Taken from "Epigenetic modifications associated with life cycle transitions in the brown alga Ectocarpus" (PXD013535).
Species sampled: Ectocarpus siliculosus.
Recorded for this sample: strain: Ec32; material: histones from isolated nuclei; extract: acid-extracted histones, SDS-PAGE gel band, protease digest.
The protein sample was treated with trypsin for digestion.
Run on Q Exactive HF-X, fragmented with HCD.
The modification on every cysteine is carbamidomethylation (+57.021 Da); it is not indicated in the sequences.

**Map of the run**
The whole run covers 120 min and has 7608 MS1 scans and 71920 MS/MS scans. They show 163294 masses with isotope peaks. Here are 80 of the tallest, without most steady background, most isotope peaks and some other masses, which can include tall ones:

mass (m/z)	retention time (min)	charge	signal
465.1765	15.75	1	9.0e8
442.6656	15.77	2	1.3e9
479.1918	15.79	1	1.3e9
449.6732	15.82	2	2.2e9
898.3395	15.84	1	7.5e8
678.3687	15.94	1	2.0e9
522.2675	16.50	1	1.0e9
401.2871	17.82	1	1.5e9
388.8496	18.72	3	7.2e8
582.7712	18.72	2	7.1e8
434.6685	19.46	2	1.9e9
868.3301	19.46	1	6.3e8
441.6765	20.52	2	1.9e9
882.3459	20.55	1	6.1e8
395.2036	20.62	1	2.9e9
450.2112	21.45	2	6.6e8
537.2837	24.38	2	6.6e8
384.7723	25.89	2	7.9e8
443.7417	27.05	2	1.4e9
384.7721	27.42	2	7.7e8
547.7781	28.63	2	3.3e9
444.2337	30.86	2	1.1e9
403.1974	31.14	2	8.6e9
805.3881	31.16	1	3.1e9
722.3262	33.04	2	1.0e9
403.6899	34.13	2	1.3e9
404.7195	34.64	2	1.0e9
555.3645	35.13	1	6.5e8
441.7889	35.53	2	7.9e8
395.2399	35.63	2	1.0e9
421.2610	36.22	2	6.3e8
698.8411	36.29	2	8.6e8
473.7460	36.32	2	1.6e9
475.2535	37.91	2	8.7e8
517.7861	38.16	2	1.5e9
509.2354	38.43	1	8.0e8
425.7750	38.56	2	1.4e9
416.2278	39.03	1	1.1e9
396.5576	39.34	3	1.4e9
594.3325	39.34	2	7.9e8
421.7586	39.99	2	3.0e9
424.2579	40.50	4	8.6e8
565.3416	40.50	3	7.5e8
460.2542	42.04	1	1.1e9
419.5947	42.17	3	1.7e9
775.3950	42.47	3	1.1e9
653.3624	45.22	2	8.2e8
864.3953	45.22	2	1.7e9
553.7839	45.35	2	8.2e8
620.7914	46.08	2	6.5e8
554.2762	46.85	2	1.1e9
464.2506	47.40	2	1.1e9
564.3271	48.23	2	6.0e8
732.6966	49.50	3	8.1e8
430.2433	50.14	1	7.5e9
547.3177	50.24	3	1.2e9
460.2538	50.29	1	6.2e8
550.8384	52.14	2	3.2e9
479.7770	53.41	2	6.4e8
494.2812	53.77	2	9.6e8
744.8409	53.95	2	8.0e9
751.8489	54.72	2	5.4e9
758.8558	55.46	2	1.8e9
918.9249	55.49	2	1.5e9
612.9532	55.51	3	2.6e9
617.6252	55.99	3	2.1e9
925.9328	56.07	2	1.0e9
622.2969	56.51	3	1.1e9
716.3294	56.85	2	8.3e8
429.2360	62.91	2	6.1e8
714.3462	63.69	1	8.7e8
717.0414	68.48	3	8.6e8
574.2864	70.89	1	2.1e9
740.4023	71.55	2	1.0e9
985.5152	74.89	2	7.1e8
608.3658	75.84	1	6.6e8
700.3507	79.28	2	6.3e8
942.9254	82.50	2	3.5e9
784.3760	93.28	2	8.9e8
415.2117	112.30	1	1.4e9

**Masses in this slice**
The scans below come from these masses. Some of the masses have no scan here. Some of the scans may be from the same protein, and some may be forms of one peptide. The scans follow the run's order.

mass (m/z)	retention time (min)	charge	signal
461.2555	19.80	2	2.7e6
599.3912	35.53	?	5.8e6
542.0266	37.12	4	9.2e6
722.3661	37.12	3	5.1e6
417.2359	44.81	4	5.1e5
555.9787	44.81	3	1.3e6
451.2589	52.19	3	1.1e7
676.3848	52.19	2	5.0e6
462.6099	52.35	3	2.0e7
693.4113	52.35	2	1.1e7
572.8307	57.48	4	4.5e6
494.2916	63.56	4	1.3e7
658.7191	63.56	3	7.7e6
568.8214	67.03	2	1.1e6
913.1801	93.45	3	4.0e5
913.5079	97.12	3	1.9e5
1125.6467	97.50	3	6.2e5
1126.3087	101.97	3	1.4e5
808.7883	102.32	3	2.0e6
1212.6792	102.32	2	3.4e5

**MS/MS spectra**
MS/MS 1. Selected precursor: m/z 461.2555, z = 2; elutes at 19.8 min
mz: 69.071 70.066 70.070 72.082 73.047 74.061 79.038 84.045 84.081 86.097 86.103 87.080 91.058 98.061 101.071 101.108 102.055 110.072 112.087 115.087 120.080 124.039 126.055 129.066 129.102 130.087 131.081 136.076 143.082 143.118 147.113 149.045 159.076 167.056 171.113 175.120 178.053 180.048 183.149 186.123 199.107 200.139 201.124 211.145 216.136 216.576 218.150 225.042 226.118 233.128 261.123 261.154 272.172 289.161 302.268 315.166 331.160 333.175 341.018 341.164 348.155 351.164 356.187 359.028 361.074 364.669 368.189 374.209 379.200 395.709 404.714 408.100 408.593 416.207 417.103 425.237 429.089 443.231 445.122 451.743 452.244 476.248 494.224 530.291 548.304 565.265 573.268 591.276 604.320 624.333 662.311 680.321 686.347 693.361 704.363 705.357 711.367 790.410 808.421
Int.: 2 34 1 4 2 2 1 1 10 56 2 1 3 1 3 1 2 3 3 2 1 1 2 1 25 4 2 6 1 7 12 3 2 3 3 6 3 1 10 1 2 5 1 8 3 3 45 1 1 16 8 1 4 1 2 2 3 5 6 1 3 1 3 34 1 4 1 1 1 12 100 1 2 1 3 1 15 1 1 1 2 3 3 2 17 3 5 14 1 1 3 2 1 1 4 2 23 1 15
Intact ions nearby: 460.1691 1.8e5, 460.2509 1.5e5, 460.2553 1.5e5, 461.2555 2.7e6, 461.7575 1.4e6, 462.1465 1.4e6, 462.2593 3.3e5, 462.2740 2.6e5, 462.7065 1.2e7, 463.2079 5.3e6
Fragment annotation: 404.71 = y7(2+) | 86.10 = imm(L/I) | 218.15 = y2 | 70.07 = imm(P) | 129.10 = y1-H2O | 711.37 = y6 | 548.30 = y5 | 233.13 = int. PY-CO | 808.42 = y7 | 591.28 = int. PYSKD | 147.11 = y1 | 395.71 = y7-H2O(2+) | 183.15 = a2 | 84.08 = imm(K-NH3) | 211.15 = b2 | 261.12 = int. PY | 136.08 = imm(Y) | 200.14 = y2-H2O | 333.18 = y3 | 130.09 = y1-NH3 | 704.36 = b6 | 476.25 = int. PYSK | 494.22 = int. YSKD | 216.14 = int. SK | 348.16 = int. PYS | 662.31 = int. PYSKDA | 356.19 = y6(2+) | 331.16 = int. SKD | 530.29 = y5-H2O | 315.17 = y3-H2O | 201.12 = y2-NH3 | 101.11 = imm(K) | 693.36 = y6-H2O | 686.35 = b6-H2O | 374.21 = b3 | 443.23 = b4-H2O | 790.41 = y7-H2O | 379.20 = b7-H2O(2+)
Possible identities:
1. IPYSKDAK (confidence 99%)
Source protein: Cytochrome f (petA, D1J7B1)

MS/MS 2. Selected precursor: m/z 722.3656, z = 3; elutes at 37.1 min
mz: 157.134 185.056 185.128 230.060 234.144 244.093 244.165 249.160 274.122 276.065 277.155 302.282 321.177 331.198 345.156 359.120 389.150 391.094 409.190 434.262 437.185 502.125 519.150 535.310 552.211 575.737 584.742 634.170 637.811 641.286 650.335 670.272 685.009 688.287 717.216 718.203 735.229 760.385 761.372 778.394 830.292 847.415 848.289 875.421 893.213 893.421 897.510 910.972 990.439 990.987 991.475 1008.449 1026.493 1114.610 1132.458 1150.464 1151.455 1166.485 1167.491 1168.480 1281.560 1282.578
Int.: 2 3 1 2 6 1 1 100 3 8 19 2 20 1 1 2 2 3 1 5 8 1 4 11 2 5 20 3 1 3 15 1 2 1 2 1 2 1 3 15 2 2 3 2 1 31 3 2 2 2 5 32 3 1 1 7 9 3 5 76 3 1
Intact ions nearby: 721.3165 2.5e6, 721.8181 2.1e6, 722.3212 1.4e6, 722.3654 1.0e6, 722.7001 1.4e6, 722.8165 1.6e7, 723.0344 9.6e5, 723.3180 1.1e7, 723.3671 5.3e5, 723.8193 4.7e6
Fragment annotation: 897.51 = y8 | 1026.49 = y18(2+) | 157.13 = a2 | 910.97 = y16(2+) | 990.99 = y17(2+) | 244.17 = y2 | 331.20 = y3 | 185.13 = b2 | 345.16 = b3
Possible identities:
1. IACANCHLAEKPVQIESPK (confidence 90%)
Source protein: Cytochrome f (petA, D1J7B1)
Apparently also in the isolation window: YICDNQDTISSK/2 at m/z 722.32, with 234.14 = y2 | 277.16 = b2 | 321.18 = y3 | 434.26 = y4 | 437.19 = b3 | 535.31 = y5 | 552.21 = b4 | 650.34 = y6 | 778.39 = y7 | 1167.49 = y10

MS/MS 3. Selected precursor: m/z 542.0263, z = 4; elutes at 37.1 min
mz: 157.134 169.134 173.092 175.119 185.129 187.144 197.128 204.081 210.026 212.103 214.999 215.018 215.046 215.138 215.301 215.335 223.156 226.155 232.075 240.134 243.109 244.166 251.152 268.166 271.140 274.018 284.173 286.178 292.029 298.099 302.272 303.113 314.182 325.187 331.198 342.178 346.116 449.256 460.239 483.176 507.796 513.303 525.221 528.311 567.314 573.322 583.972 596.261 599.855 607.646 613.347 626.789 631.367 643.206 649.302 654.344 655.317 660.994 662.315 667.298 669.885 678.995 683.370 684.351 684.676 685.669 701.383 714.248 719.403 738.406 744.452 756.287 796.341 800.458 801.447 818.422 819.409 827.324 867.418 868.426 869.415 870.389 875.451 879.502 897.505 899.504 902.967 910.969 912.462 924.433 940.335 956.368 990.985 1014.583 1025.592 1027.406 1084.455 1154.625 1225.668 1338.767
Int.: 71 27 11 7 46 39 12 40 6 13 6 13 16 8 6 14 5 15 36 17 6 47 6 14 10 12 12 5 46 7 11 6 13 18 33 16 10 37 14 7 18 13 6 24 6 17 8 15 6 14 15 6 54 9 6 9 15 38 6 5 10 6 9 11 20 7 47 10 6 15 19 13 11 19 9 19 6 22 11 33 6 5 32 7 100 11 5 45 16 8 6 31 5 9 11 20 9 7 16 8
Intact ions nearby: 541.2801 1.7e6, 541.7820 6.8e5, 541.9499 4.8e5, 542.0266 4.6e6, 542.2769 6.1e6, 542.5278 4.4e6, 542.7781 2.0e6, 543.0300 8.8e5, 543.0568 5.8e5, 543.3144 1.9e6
The same neutral mass as scan 2, at another charge and at about the same time. Shared peaks include scan 2's b2, y2, y3, y8, y16(2+) and y17(2+).
Fragment annotation: 897.51 = y8 | 157.13 = a2 | 244.17 = y2 | 701.38 = y6 | 185.13 = b2 | 910.97 = y16(2+) | 204.08 = int. AC-CO | 660.99 = y17(3+) | 449.26 = y8(2+) | 232.08 = int. AC | 331.20 = y3 | 875.45 = y15(2+) | 169.13 = int. PV-CO | 827.32 = b7 | 684.68 = y18(3+) | 818.42 = y14(2+) | 800.46 = y7 | 325.19 = int. PVQ | 573.32 = y5 | 1225.67 = y11 | 226.16 = y2-H2O | 738.41 = y13(2+) | 613.35 = y11(2+) | 607.65 = y16(3+) | 460.24 = y4 | 513.30 = y9(2+) | 197.13 = int. PV | 684.35 = y6-NH3 | 1025.59 = y9 | 669.89 = y12(2+) | 346.12 = int. CAN | 654.34 = int. PVQIES | 683.37 = y6-H2O | 583.97 = y15(3+) | 1338.77 = y12 | 879.50 = y8-H2O | 298.10 = int. CH | 483.18 = int. ANCH | 1154.63 = y10 | 525.22 = int. NCHL | 567.31 = int. PVQIE | 251.15 = int. HL | 303.11 = int. ACA | 223.16 = int. HL-CO | 990.99 = y17(2+)
Possible identities:
1. IACANCHLAEKPVQIESPK (confidence 99%)
Source protein: Cytochrome f (petA, D1J7B1)

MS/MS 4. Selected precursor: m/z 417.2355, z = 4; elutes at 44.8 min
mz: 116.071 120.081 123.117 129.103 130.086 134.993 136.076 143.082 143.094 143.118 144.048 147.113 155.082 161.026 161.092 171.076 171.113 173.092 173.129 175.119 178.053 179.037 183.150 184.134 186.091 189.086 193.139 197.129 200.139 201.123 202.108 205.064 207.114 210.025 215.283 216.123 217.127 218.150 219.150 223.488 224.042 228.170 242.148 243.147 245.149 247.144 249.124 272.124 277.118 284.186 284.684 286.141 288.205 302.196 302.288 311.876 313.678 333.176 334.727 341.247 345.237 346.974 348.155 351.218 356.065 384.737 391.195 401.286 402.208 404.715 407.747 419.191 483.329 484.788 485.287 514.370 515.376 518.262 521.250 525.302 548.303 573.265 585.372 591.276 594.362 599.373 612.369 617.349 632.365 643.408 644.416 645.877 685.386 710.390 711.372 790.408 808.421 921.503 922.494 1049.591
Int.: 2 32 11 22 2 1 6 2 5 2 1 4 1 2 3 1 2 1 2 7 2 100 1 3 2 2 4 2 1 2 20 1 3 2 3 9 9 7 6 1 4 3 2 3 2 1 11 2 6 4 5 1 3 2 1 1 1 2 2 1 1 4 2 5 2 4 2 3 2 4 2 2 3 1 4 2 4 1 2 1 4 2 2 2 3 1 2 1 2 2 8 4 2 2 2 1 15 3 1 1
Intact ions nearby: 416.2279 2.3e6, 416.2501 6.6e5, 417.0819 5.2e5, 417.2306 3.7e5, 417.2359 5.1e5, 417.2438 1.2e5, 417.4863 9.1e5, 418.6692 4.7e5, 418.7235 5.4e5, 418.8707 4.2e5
Compared with scan 1, this peptide measures about 744.42 Da heavier. Recurring here: that scan's y1, y2, y3, y5, y6, y7 and y7(2+).
Fragment annotation: 120.08 = imm(F) | 129.10 = y1-H2O | 808.42 = y7 | 218.15 = y2 | 219.15 = a2 | 136.08 = imm(Y) | 645.88 = y12(2+) | 147.11 = y1 | 548.30 = y5 | 404.72 = y7(2+) | 921.50 = y8 | 591.28 = int. PYSKD | 348.16 = int. FEA | 201.12 = y2-NH3 | 130.09 = y1-NH3 | 710.39 = y13(2+) | 272.12 = int. EAA | 711.37 = y6 | 419.19 = int. FEAA | 242.15 = int. AAV | 333.18 = y3 | 518.26 = b5 | 200.14 = y2-H2O | 1049.59 = y9 | 525.30 = y9(2+) | 790.41 = y7-H2O | 247.14 = b2
Possible identities:
1. VFEAAVKIPYSKDAK (confidence 99%)
Source protein: Cytochrome f (petA, D1J7B1)

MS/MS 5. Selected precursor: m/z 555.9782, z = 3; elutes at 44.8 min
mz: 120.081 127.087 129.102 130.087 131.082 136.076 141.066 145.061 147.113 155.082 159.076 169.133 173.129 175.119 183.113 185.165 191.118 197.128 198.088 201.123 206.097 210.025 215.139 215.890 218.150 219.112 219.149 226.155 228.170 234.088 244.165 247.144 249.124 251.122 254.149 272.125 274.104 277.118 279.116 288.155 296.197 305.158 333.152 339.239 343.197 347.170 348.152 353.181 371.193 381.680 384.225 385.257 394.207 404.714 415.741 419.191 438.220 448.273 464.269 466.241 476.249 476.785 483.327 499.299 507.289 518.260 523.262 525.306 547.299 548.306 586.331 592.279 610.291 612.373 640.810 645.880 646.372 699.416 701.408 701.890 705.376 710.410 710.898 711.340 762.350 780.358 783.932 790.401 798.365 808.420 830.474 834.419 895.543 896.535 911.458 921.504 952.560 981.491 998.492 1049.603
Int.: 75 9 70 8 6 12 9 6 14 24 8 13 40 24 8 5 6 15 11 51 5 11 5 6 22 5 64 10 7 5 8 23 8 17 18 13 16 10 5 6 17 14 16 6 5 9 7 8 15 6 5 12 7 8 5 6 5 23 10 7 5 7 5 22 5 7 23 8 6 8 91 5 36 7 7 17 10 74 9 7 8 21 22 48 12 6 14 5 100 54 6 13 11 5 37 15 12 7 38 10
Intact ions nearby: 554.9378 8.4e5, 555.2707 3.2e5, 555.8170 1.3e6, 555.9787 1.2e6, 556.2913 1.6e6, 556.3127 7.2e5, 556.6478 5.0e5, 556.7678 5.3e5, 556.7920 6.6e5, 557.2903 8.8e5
Same neutral mass as scan 4, at another charge and at about the same time. Shared peaks include scan 4's y2, y5, y7, y7(2+), y8, y9, y9(2+) and y12(2+).
Fragment annotation: 120.08 = imm(F) | 129.10 = y1-H2O | 219.15 = a2 | 808.42 = y7 | 201.12 = y2-NH3 | 247.14 = b2 | 218.15 = y2 | 645.88 = y12(2+) | 371.19 = int. EAAV | 921.50 = y8 | 783.93 = y14(2+) | 147.11 = y1 | 272.13 = int. EAA | 136.08 = imm(Y) | 1049.60 = y9 | 404.71 = y7(2+) | 130.09 = y1-NH3 | 548.31 = y5 | 525.31 = y9(2+) | 701.89 = y13-NH3(2+) | 518.26 = b5 | 339.24 = int. KIP | 419.19 = int. FEAA | 476.25 = int. PYSK
Possible identities:
1. VFEAAVKIPYSKDAK (confidence 99%)
Source protein: Cytochrome f (petA, D1J7B1)
Apparently also in the isolation window: GTGPVISNPIR/2 at m/z 555.82, with 159.08 = b2 | 175.12 = y1 | 385.26 = y3 | 499.30 = y4 | 586.33 = y5 | 699.42 = y6 | 895.54 = y8 | 952.56 = y9

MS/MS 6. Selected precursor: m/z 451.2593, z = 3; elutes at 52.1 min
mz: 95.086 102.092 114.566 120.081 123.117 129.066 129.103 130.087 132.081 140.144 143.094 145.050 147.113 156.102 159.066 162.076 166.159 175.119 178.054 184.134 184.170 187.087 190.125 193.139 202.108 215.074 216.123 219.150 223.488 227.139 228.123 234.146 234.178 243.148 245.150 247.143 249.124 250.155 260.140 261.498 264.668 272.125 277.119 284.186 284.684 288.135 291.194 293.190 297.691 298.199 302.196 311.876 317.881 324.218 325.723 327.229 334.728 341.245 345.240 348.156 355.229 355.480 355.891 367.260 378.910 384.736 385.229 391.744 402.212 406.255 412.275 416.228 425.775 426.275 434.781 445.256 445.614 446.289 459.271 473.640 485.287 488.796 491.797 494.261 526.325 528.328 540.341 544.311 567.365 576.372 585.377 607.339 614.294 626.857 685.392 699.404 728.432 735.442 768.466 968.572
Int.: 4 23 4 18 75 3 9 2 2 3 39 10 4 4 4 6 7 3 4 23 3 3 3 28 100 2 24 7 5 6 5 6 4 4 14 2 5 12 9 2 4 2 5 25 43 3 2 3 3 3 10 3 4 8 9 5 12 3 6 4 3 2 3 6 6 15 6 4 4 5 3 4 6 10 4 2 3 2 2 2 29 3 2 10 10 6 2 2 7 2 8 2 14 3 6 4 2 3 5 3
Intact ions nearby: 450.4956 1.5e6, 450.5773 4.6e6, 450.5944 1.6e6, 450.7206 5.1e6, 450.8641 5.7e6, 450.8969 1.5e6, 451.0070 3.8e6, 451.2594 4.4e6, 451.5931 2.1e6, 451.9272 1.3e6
Against scan 5, this peptide measures about 314.16 Da lighter. Recurring here: that scan's b2 and y1. Moved by the same mass, divided by the ion's charge: that scan's y5 to 234.15 (y2 here), y7 to 494.26 (y4 here), y9 to 735.44 (y6 here), y12(2+) to 488.80 (y9(2+) here), y14(2+) to 626.86 (y11(2+) here).
Fragment annotation: 120.08 = imm(F) | 494.26 = y4 | 129.10 = y1-H2O | 219.15 = a2 | 234.15 = y2 | 147.11 = y1 | 735.44 = y6 | 488.80 = y9(2+) | 626.86 = y11(2+) | 544.31 = y10-H2O(2+) | 247.14 = b2 | 130.09 = y1-NH3 | 445.26 = precursor-H2O(3+)
Possible identities:
1. VFEAAVKIPYSK (confidence 90%)
Source protein: Cytochrome f (petA, D1J7B1)

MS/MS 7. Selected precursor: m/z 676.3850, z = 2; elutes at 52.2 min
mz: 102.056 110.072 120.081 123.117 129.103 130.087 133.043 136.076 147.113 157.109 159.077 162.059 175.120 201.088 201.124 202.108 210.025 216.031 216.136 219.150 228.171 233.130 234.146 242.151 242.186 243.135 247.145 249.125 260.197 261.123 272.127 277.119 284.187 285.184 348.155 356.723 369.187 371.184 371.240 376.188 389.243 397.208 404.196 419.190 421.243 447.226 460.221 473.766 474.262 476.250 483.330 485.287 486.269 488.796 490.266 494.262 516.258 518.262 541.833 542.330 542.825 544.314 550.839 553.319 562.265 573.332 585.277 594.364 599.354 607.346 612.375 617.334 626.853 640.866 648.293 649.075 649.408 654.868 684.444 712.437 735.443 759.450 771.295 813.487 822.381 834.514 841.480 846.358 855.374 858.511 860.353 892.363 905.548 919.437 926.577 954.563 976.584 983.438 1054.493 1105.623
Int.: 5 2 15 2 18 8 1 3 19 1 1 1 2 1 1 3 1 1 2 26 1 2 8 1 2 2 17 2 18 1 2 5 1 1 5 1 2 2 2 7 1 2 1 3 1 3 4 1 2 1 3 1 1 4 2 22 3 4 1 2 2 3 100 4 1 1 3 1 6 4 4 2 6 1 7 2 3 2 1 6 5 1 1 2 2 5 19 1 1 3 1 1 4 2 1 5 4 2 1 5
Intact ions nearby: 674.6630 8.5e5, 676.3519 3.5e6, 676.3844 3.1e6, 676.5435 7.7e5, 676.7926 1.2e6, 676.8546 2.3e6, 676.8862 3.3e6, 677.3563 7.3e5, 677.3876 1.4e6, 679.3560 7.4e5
The same neutral mass as scan 6, in a different charge state and at about the same time. Recurring here: that scan's b2, y1, y2, y4, y6, y9(2+) and y11(2+).
Fragment annotation: 219.15 = a2 | 494.26 = y4 | 841.48 = b8-NH3 | 147.11 = y1 | 129.10 = y1-H2O | 247.15 = b2 | 120.08 = imm(F) | 130.09 = y1-NH3 | 234.15 = y2 | 376.19 = b3 | 626.85 = y11(2+) | 102.06 = imm(E) | 1105.62 = y10 | 735.44 = y6 | 348.16 = int. FEA | 277.12 = int. FE | 834.51 = y7 | 976.58 = y9 | 488.80 = y9(2+) | 905.55 = y8 | 607.35 = y5 | 518.26 = b5 | 553.32 = y10(2+) | 136.08 = imm(Y) | 419.19 = int. FEAA | 544.31 = y10-H2O(2+) | 447.23 = b4 | 858.51 = b8 | 272.13 = int. EAA | 242.19 = int. KI | 490.27 = a5 | 249.13 = int. FE-CO | 617.33 = b6 | 397.21 = y3 | 233.13 = int. PY-CO | 216.14 = y2-H2O | 476.25 = y4-H2O | 242.15 = int. AAV | 261.12 = int. PY | 201.09 = int. EA | 421.24 = b8-NH3(2+) | 228.17 = int. VK
Possible identities:
1. VFEAAVKIPYSK (confidence 99%)
Source protein: Cytochrome f (petA, D1J7B1)

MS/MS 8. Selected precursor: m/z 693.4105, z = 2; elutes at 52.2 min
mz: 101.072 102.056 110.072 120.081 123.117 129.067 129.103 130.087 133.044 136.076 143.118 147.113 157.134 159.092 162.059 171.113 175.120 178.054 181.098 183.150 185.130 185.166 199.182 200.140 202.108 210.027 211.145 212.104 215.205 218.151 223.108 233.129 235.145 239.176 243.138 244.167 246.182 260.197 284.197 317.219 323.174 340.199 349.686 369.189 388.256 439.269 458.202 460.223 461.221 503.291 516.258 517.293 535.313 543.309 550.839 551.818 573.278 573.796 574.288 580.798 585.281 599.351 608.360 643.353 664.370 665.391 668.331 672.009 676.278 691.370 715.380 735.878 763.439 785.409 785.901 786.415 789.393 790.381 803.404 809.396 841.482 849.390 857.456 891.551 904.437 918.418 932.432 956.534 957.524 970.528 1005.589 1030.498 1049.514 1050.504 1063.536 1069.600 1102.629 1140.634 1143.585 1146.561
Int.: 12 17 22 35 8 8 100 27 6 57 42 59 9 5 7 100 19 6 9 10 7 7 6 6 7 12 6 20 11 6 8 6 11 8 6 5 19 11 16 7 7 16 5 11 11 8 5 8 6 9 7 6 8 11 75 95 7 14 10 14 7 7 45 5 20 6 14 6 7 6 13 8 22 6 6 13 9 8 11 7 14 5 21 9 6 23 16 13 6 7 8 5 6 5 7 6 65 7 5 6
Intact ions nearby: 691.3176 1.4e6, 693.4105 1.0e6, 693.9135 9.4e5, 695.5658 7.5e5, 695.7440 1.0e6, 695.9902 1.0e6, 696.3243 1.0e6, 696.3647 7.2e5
Fragment annotation: 171.11 = b2 | 129.10 = y1-H2O | 551.82 = y10(2+) | 1102.63 = y10 | 147.11 = y1 | 608.36 = y11(2+) | 143.12 = a2 | 120.08 = imm(F) | 130.09 = y1-NH3 | 763.44 = y7 | 664.37 = y6 | 212.10 = int. PN | 246.18 = y2 | 102.06 = imm(E) | 340.20 = int. PNK | 284.20 = b3 | 715.38 = int. PNKVFE | 388.26 = y4 | 543.31 = y10-NH3(2+) | 183.15 = int. LP-CO | 503.29 = y9(2+) | 439.27 = int. PNKV | 317.22 = y3 | 599.35 = y11-H2O(2+) | 1140.63 = b11 | 1069.60 = b10 | 211.15 = int. LP
Possible identities:
1. AVLPNKVFEAAVK (confidence 99%)
Source protein: Cytochrome f (petA, D1J7B1)

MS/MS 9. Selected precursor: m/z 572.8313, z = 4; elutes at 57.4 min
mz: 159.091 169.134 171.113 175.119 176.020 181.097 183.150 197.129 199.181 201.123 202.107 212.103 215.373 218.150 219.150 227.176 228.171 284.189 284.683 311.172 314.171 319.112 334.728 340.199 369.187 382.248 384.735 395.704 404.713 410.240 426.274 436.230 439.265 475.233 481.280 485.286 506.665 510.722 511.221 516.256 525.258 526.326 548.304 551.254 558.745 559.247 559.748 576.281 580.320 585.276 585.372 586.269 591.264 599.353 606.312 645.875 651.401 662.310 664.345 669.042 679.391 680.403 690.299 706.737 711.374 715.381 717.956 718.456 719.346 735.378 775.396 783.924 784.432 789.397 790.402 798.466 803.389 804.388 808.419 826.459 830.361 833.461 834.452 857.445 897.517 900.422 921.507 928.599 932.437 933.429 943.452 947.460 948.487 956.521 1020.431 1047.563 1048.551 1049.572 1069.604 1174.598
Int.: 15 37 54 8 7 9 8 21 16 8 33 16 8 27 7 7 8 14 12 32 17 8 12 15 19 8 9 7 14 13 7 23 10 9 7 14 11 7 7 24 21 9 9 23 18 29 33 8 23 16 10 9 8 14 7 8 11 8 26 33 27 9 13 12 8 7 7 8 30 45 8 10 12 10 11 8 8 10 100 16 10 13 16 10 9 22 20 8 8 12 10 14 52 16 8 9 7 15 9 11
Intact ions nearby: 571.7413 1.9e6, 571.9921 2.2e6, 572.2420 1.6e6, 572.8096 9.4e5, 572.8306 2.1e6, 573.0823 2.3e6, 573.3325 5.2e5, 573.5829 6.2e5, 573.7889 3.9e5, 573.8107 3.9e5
Compared with scan 4, the neutral mass is about 622.38 Da heavier. Recurring here: scan 4's y2, y5, y7, y7(2+), y8 and y12(2+).
Fragment annotation: 808.42 = y7 | 171.11 = b2 | 669.04 = y18(3+) | 218.15 = y2 | 921.51 = y8 | 340.20 = int. PNK | 404.71 = y7(2+) | 833.46 = y15(2+) | 784.43 = y14(2+) isotope | 706.74 = y19(3+) | 790.40 = y7-H2O | 439.27 = int. PNKV | 783.92 = y14(2+) | 548.30 = y5 | 897.52 = y16(2+) | 1069.60 = b10 | 662.31 = int. PYSKDA | 201.12 = y2-NH3 | 645.88 = y12(2+) | 715.38 = int. PNKVFE | 395.70 = y7-H2O(2+)
Possible identities:
1. AVLPNKVFEAAVKIPYSKDAK (confidence 99%)
Source protein: Cytochrome f (petA, D1J7B1)

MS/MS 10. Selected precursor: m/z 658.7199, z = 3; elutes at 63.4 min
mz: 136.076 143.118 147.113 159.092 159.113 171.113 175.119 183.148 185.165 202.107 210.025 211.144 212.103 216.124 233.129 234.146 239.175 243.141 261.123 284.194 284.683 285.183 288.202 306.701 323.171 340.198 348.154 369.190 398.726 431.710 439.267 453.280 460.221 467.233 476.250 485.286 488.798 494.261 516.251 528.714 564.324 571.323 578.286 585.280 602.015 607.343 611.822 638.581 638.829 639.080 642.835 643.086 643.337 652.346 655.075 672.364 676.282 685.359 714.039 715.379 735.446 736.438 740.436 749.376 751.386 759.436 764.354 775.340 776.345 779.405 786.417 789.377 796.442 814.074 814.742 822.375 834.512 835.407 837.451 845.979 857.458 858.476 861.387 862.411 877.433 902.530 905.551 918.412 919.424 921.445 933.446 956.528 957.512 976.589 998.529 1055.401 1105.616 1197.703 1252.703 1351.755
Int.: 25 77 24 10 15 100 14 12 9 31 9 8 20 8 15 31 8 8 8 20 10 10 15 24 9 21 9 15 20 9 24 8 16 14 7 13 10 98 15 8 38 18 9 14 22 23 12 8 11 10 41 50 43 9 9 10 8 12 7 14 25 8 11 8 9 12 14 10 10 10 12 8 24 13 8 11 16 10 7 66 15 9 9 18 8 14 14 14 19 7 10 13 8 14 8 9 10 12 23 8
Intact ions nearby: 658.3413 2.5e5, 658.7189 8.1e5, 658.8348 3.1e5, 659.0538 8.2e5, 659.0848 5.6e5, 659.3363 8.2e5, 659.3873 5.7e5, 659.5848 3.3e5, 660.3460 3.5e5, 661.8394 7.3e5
Compared with scan 9, this peptide measures about 314.16 Da lighter. The peaks in common include that scan's b2. Moved by the same mass, divided by the ion's charge: that scan's y5 to 234.15 (y2 here), y7 to 494.26 (y4 here), y8 to 607.34 (y5 here), y12(2+) to 488.80 (y9(2+) here), y16(2+) to 740.44 (y13(2+) here).
Fragment annotation: 171.11 = b2 | 494.26 = y4 | 143.12 = a2 | 845.98 = y15(2+) | 564.32 = y15(3+) | 234.15 = y2 | 136.08 = imm(Y) | 735.45 = y6 | 439.27 = int. PNKV | 147.11 = y1 | 607.34 = y5 | 1252.70 = y11 | 340.20 = int. PNK | 284.19 = b3 | 834.51 = y7 | 902.53 = y16(2+) | 715.38 = int. PNKVFE | 905.55 = y8 | 976.59 = y9 | 740.44 = y13(2+) | 488.80 = y9(2+) | 1105.62 = y10 | 348.15 = int. FEA | 453.28 = y8(2+) | 1351.76 = y12 | 476.25 = y4-H2O | 837.45 = y15-NH3(2+)
Possible identities:
1. AVLPNKVFEAAVKIPYSK (confidence 99%)
Source protein: Cytochrome f (petA, D1J7B1)

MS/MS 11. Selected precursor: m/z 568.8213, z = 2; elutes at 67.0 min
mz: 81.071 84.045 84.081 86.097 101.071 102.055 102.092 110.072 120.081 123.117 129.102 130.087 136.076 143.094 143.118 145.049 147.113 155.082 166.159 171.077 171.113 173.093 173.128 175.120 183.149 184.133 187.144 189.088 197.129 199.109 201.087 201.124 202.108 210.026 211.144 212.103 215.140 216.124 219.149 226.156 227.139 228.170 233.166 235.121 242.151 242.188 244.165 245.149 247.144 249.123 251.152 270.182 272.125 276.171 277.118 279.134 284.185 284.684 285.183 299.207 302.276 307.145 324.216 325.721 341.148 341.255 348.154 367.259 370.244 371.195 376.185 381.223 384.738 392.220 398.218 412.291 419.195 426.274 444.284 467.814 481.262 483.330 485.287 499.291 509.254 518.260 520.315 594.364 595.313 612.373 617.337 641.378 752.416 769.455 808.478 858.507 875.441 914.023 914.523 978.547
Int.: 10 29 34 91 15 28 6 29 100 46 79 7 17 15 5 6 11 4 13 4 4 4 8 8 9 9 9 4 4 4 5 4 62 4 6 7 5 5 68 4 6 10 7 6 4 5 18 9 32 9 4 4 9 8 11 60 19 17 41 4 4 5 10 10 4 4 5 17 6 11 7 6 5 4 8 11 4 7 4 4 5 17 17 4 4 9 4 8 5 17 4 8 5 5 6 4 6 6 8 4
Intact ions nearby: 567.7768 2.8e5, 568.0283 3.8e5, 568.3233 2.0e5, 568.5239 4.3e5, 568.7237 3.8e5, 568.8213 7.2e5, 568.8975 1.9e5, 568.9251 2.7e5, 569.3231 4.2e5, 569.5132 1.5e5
Fragment annotation: 120.08 = imm(F) | 86.10 = imm(L/I) | 219.15 = a2 | 279.13 = y2 | 84.08 = imm(K-NH3) | 247.14 = b2 | 84.05 = imm(E-H2O) | 102.06 = imm(E) | 136.08 = imm(Y) | 412.29 = int. AVKI | 371.20 = int. EAAV | 518.26 = b5 | 272.13 = int. EAA | 376.19 = b3 | 370.24 = int. AAVK | 348.15 = int. FEA | 419.20 = int. FEAA | 617.34 = b6 | 392.22 = y3 | 520.32 = y4 | 299.21 = int. AVK | 341.26 = int. VKI | 242.15 = int. AAV | 858.51 = b8
Possible identities:
1. VFEAAVKIPY (confidence 40%)
Source protein: Cytochrome f (petA, D1J7B1), if the peptide is right

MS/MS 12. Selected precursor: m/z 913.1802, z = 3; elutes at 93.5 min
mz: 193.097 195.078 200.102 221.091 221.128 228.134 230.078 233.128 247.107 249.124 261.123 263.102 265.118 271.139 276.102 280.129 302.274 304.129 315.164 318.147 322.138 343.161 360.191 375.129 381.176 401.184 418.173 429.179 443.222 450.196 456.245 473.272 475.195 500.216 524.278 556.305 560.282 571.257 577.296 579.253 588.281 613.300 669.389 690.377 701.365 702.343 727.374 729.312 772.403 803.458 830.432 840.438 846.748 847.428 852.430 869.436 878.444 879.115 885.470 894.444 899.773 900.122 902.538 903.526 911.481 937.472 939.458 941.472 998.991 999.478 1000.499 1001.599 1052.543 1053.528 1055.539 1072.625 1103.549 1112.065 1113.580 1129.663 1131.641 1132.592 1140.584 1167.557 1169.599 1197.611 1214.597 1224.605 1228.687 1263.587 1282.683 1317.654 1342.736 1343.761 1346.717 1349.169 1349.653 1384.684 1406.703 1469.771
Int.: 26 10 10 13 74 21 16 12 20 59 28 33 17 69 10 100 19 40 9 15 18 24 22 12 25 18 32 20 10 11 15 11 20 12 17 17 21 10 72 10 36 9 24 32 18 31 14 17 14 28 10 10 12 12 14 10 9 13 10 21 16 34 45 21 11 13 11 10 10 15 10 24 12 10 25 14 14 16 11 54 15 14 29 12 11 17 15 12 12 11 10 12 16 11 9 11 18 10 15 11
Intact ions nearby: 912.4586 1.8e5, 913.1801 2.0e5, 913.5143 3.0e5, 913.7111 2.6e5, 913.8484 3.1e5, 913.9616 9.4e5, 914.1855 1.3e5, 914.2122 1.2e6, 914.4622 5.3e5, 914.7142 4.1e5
Fragment annotation: 577.30 = y5 | 1129.66 = y11 | 902.54 = y8 | 690.38 = y6 | 803.46 = y7 | 1001.60 = y9 | 669.39 = b6 | 556.31 = b5 | 1072.63 = y10 | 1282.68 = b13 | 443.22 = b4 | 315.16 = b3
Possible identities:
1. DAKQILGNGQLSGLNVGAVVILPEGFK (confidence 90%)
Source protein: Cytochrome f (petA, D1J7B1)

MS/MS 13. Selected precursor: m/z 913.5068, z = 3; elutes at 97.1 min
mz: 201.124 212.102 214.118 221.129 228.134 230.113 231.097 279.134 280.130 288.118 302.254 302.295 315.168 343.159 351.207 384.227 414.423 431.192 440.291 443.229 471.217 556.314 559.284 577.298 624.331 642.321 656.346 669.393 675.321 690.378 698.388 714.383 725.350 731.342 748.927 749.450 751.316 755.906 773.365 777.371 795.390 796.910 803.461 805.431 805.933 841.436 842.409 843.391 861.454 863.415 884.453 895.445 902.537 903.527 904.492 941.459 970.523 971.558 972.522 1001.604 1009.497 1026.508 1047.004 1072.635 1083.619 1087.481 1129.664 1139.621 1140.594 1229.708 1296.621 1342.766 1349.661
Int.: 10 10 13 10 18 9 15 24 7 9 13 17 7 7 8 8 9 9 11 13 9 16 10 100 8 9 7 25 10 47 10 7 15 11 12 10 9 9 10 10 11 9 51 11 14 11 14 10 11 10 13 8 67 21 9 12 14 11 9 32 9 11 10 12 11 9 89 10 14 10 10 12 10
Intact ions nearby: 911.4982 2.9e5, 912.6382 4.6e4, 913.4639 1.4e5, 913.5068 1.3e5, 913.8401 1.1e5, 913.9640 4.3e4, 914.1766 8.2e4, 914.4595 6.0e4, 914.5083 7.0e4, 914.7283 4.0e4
Against scan 12, the neutral mass is about 0.98 Da heavier. Shared peaks include that scan's b6, y5, y6, y7, y8, y9, y10 and y11.
Fragment annotation: 577.30 = y5 | 1129.66 = y11 | 902.54 = y8 | 803.46 = y7 | 690.38 = y6 | 1001.60 = y9 | 669.39 = b6 | 228.13 = int. LN | 556.31 = b5 | 805.93 = b16(2+) isotope | 443.23 = b4 | 214.12 = int. NV | 1342.77 = y13 | 1072.64 = y10 | 841.44 = b8 | 805.43 = b16(2+) | 1026.51 = b10 | 201.12 = int. LS | 1139.62 = b11 | 559.28 = y5-H2O | 1009.50 = b10-NH3 | 796.91 = b16-NH3(2+) | 431.19 = int. PEGF | 755.91 = b15(2+) | 642.32 = b13(2+) | 351.21 = y3 | 384.23 = int. GLNV | 343.16 = int. LGN(+0.98)G | 315.17 = b3
Possible identities:
1. DAKQILGN(+0.98)GQLSGLNVGAVVILPEGFK (confidence 95%)
Source protein: Cytochrome f (petA, D1J7B1)

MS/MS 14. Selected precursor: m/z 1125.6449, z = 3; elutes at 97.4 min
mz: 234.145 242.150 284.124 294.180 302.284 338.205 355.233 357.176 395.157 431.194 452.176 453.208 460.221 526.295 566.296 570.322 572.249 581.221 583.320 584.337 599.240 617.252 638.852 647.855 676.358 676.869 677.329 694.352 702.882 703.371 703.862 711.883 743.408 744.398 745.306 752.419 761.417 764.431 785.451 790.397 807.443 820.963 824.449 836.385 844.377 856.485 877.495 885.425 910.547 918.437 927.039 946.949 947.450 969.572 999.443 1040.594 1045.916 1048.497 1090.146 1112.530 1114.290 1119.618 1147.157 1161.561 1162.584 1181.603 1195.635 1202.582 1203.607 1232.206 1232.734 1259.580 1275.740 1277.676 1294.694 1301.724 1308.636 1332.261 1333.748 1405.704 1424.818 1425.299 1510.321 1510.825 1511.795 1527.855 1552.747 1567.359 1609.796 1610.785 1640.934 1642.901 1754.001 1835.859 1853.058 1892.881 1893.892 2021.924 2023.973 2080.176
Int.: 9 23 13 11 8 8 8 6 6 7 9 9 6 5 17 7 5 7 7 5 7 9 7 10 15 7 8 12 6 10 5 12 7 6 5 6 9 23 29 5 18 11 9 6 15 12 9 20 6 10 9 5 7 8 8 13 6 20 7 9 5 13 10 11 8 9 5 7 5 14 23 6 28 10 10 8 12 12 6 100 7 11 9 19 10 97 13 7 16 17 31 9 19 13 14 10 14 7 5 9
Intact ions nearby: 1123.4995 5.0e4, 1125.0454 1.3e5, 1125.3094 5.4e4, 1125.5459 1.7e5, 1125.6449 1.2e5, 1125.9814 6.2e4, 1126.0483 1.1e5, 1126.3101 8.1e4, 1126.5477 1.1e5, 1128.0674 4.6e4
Fragment annotation: 1527.86 = y14 | 1640.93 = y15 | 785.45 = y7 | 1275.74 = y25(2+) | 242.15 = b2 | 764.43 = y14(2+) | 1510.83 = y14-NH3 | 1754.00 = y16 | 807.44 = b8-NH3 | 566.30 = b6-NH3 | 1853.06 = y17 | 1232.21 = y24(2+) | 284.12 = int. PEG | 1040.59 = y20(2+) | 1119.62 = precursor-NH3(3+) | 856.49 = y8 | 694.35 = b7-NH3 | 1332.26 = y26(2+) | 820.96 = y15(2+) | 1294.69 = b13 | 1147.16 = y22(2+) | 1277.68 = b13-NH3 | 234.15 = y2 | 877.50 = y16(2+) | 927.04 = y17(2+) | 2080.18 = y20 | 824.45 = b8 | 1510.32 = y30(2+) | 338.21 = b3-NH3 | 355.23 = b3 | 1301.72 = y12 | 969.57 = y9 | 1424.82 = y28(2+) | 1090.15 = y21(2+) | 583.32 = b6 | 1333.75 = b14-H2O | 526.30 = b5 | 1195.64 = b12
Possible identities:
1. QILGNGQLSGLNVGAVVILPEGFKLAPNNLISK via the M+1 peak (confidence 99%)
Source protein: Cytochrome f (petA, D1J7B1)

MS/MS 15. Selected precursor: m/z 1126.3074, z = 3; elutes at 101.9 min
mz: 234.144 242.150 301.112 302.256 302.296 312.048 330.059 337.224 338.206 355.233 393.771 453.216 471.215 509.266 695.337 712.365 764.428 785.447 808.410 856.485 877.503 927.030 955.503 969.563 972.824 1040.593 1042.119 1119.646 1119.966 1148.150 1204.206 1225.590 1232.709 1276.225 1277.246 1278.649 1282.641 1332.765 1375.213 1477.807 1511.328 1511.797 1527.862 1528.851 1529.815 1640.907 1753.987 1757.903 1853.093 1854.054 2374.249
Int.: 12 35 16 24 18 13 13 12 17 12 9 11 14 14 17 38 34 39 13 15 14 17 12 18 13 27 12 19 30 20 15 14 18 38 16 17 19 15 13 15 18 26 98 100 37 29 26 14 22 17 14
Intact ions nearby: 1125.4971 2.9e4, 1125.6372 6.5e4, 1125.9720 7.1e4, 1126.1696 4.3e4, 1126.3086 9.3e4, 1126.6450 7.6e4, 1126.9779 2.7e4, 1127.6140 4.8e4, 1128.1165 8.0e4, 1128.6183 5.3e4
Fragment annotation: 1527.86 = y14 | 785.45 = y7 | 1276.23 = y25(2+) | 242.15 = b2 | 764.43 = y14(2+) | 1119.97 = precursor-NH3(3+) | 1640.91 = y15 | 1040.59 = y20(2+) | 1753.99 = y16 | 1853.09 = y17 | 1119.65 = precursor-H2O(3+) | 1232.71 = y24(2+) | 969.56 = y9 | 1278.65 = b13-NH3 | 338.21 = b3-NH3 | 856.49 = y8 | 1332.77 = y26(2+) | 1204.21 = y23(2+) | 509.27 = b5-NH3 | 877.50 = y16(2+) | 355.23 = b3 | 234.14 = y2 | 337.22 = b3-H2O
Possible identities:
1. QILGNGQLSGLN(+0.98)VGAVVILPEGFKLAPNNLISK via the M+2 peak (confidence 80%)
2. QILGN(+0.98)GQLSGLNVGAVVILPEGFKLAPNNLISK via the M+2 peak (confidence 10%)
Source protein: Cytochrome f (petA, D1J7B1)

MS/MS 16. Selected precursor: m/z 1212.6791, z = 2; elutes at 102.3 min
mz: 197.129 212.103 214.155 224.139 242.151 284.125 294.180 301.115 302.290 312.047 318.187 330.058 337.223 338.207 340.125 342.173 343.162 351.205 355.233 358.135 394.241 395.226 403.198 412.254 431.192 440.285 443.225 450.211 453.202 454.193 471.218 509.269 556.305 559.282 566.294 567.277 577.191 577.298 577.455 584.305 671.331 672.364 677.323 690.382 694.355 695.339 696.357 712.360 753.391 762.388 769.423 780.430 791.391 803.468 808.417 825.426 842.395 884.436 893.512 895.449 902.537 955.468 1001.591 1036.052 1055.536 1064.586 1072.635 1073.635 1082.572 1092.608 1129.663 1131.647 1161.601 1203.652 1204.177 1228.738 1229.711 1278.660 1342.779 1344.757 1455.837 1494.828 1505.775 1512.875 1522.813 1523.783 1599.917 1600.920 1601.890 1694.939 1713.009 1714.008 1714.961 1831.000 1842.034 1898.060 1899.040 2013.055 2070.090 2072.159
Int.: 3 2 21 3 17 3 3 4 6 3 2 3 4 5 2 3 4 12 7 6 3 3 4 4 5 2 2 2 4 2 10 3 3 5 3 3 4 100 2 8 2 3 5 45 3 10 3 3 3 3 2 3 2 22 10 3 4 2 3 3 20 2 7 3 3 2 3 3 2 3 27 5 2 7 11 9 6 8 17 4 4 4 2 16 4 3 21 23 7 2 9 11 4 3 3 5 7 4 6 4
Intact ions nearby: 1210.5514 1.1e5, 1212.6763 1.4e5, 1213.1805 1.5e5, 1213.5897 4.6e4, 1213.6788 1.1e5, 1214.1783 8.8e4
Compared with scan 13, the neutral mass is about 314.15 Da lighter. The peaks in common include that scan's y5, y6, y7, y8, y9, y10, y11 and y13. Moved by the same mass: scan 13's b6 to 355.23 (b3 here), b10 to 712.36 (b7 here).
Fragment annotation: 577.30 = y5 | 690.38 = y6 | 1129.66 = y11 | 1600.92 = y16 isotope | 803.47 = y7 | 1599.92 = y16 | 214.16 = a2 | 902.54 = y8 | 242.15 = b2 | 1342.78 = y13 | 1512.88 = y15 | 351.21 = y3 | 1204.18 = precursor-NH3(2+) | 1714.01 = y17 isotope | 808.42 = b8-NH3 | 695.34 = b7-NH3 | 1713.01 = y17 | 1228.74 = y12 | 1278.66 = b13-NH3 | 584.31 = b6 | 1203.65 = precursor-H2O(2+) | 1001.59 = y9 | 355.23 = b3 | 358.14 = int. GN(+0.98)GQ | 2070.09 = y21 | 338.21 = b3-NH3 | 431.19 = int. PEGF | 1898.06 = y19 | 559.28 = y5-H2O | 301.12 = int. N(+0.98)GQ | 343.16 = int. LGN(+0.98)G | 337.22 = b3-H2O | 1494.83 = a16 | 1455.84 = y14 | 412.25 = b4 | 1522.81 = b16 | 509.27 = b5-H2O | 567.28 = b6-NH3 | 712.36 = b7 | 224.14 = b2-H2O | 284.13 = int. PEG | 566.29 = b6-H2O | 1073.64 = y10 isotope | 1831.00 = b19-NH3 | 1072.64 = y10 | 672.36 = y6-H2O | 694.36 = b7-H2O | 395.23 = b4-NH3 | 556.31 = a6 | 895.45 = b9-NH3 | 294.18 = y2 | 394.24 = b4-H2O | 1505.78 = b16-NH3 | 1082.57 = b11 | 1064.59 = b11-H2O
Possible identities:
1. QILGN(+0.98)GQLSGLNVGAVVILPEGFK (confidence 98%)
Source protein: Cytochrome f (petA, D1J7B1)

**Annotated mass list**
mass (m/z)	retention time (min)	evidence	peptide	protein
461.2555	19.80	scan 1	IPYSKDAK	petA
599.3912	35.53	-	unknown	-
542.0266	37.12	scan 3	IACANCHLAEKPVQIESPK	petA
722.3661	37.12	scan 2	IACANCHLAEKPVQIESPK	petA
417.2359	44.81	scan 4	VFEAAVKIPYSKDAK	petA
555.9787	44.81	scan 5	VFEAAVKIPYSKDAK	petA
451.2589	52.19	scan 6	VFEAAVKIPYSK	petA
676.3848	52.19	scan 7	VFEAAVKIPYSK	petA
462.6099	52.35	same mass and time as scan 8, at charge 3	AVLPNKVFEAAVK	petA
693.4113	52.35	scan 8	AVLPNKVFEAAVK	petA
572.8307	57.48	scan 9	AVLPNKVFEAAVKIPYSKDAK	petA
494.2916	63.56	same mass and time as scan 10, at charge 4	AVLPNKVFEAAVKIPYSK	petA
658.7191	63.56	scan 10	AVLPNKVFEAAVKIPYSK	petA
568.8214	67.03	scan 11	VFEAAVKIPY (only a guess)	petA, if the peptide is right
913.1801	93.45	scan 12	DAKQILGNGQLSGLNVGAVVILPEGFK	petA
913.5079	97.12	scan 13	DAKQILGN(+0.98)GQLSGLNVGAVVILPEGFK	petA
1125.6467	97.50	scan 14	QILGNGQLSGLNVGAVVILPEGFKLAPNNLISK via the M+1 peak	petA
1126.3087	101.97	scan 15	QILGNGQLSGLN(+0.98)VGAVVILPEGFKLAPNNLISK via the M+2 peak (uncertain)	petA
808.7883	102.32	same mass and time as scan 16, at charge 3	QILGN(+0.98)GQLSGLNVGAVVILPEGFK	petA
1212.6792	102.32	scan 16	QILGN(+0.98)GQLSGLNVGAVVILPEGFK	petA

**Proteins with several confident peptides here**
- Scans 1, 2, 3, 4, 5, 6, 7, 8, 9, 10, 12, 13, 14, 15 and 16: 10 peptides of Cytochrome f (petA, D1J7B1). These scans cover residues 50-122 of its 315 residues. Scan 11 may belong here too.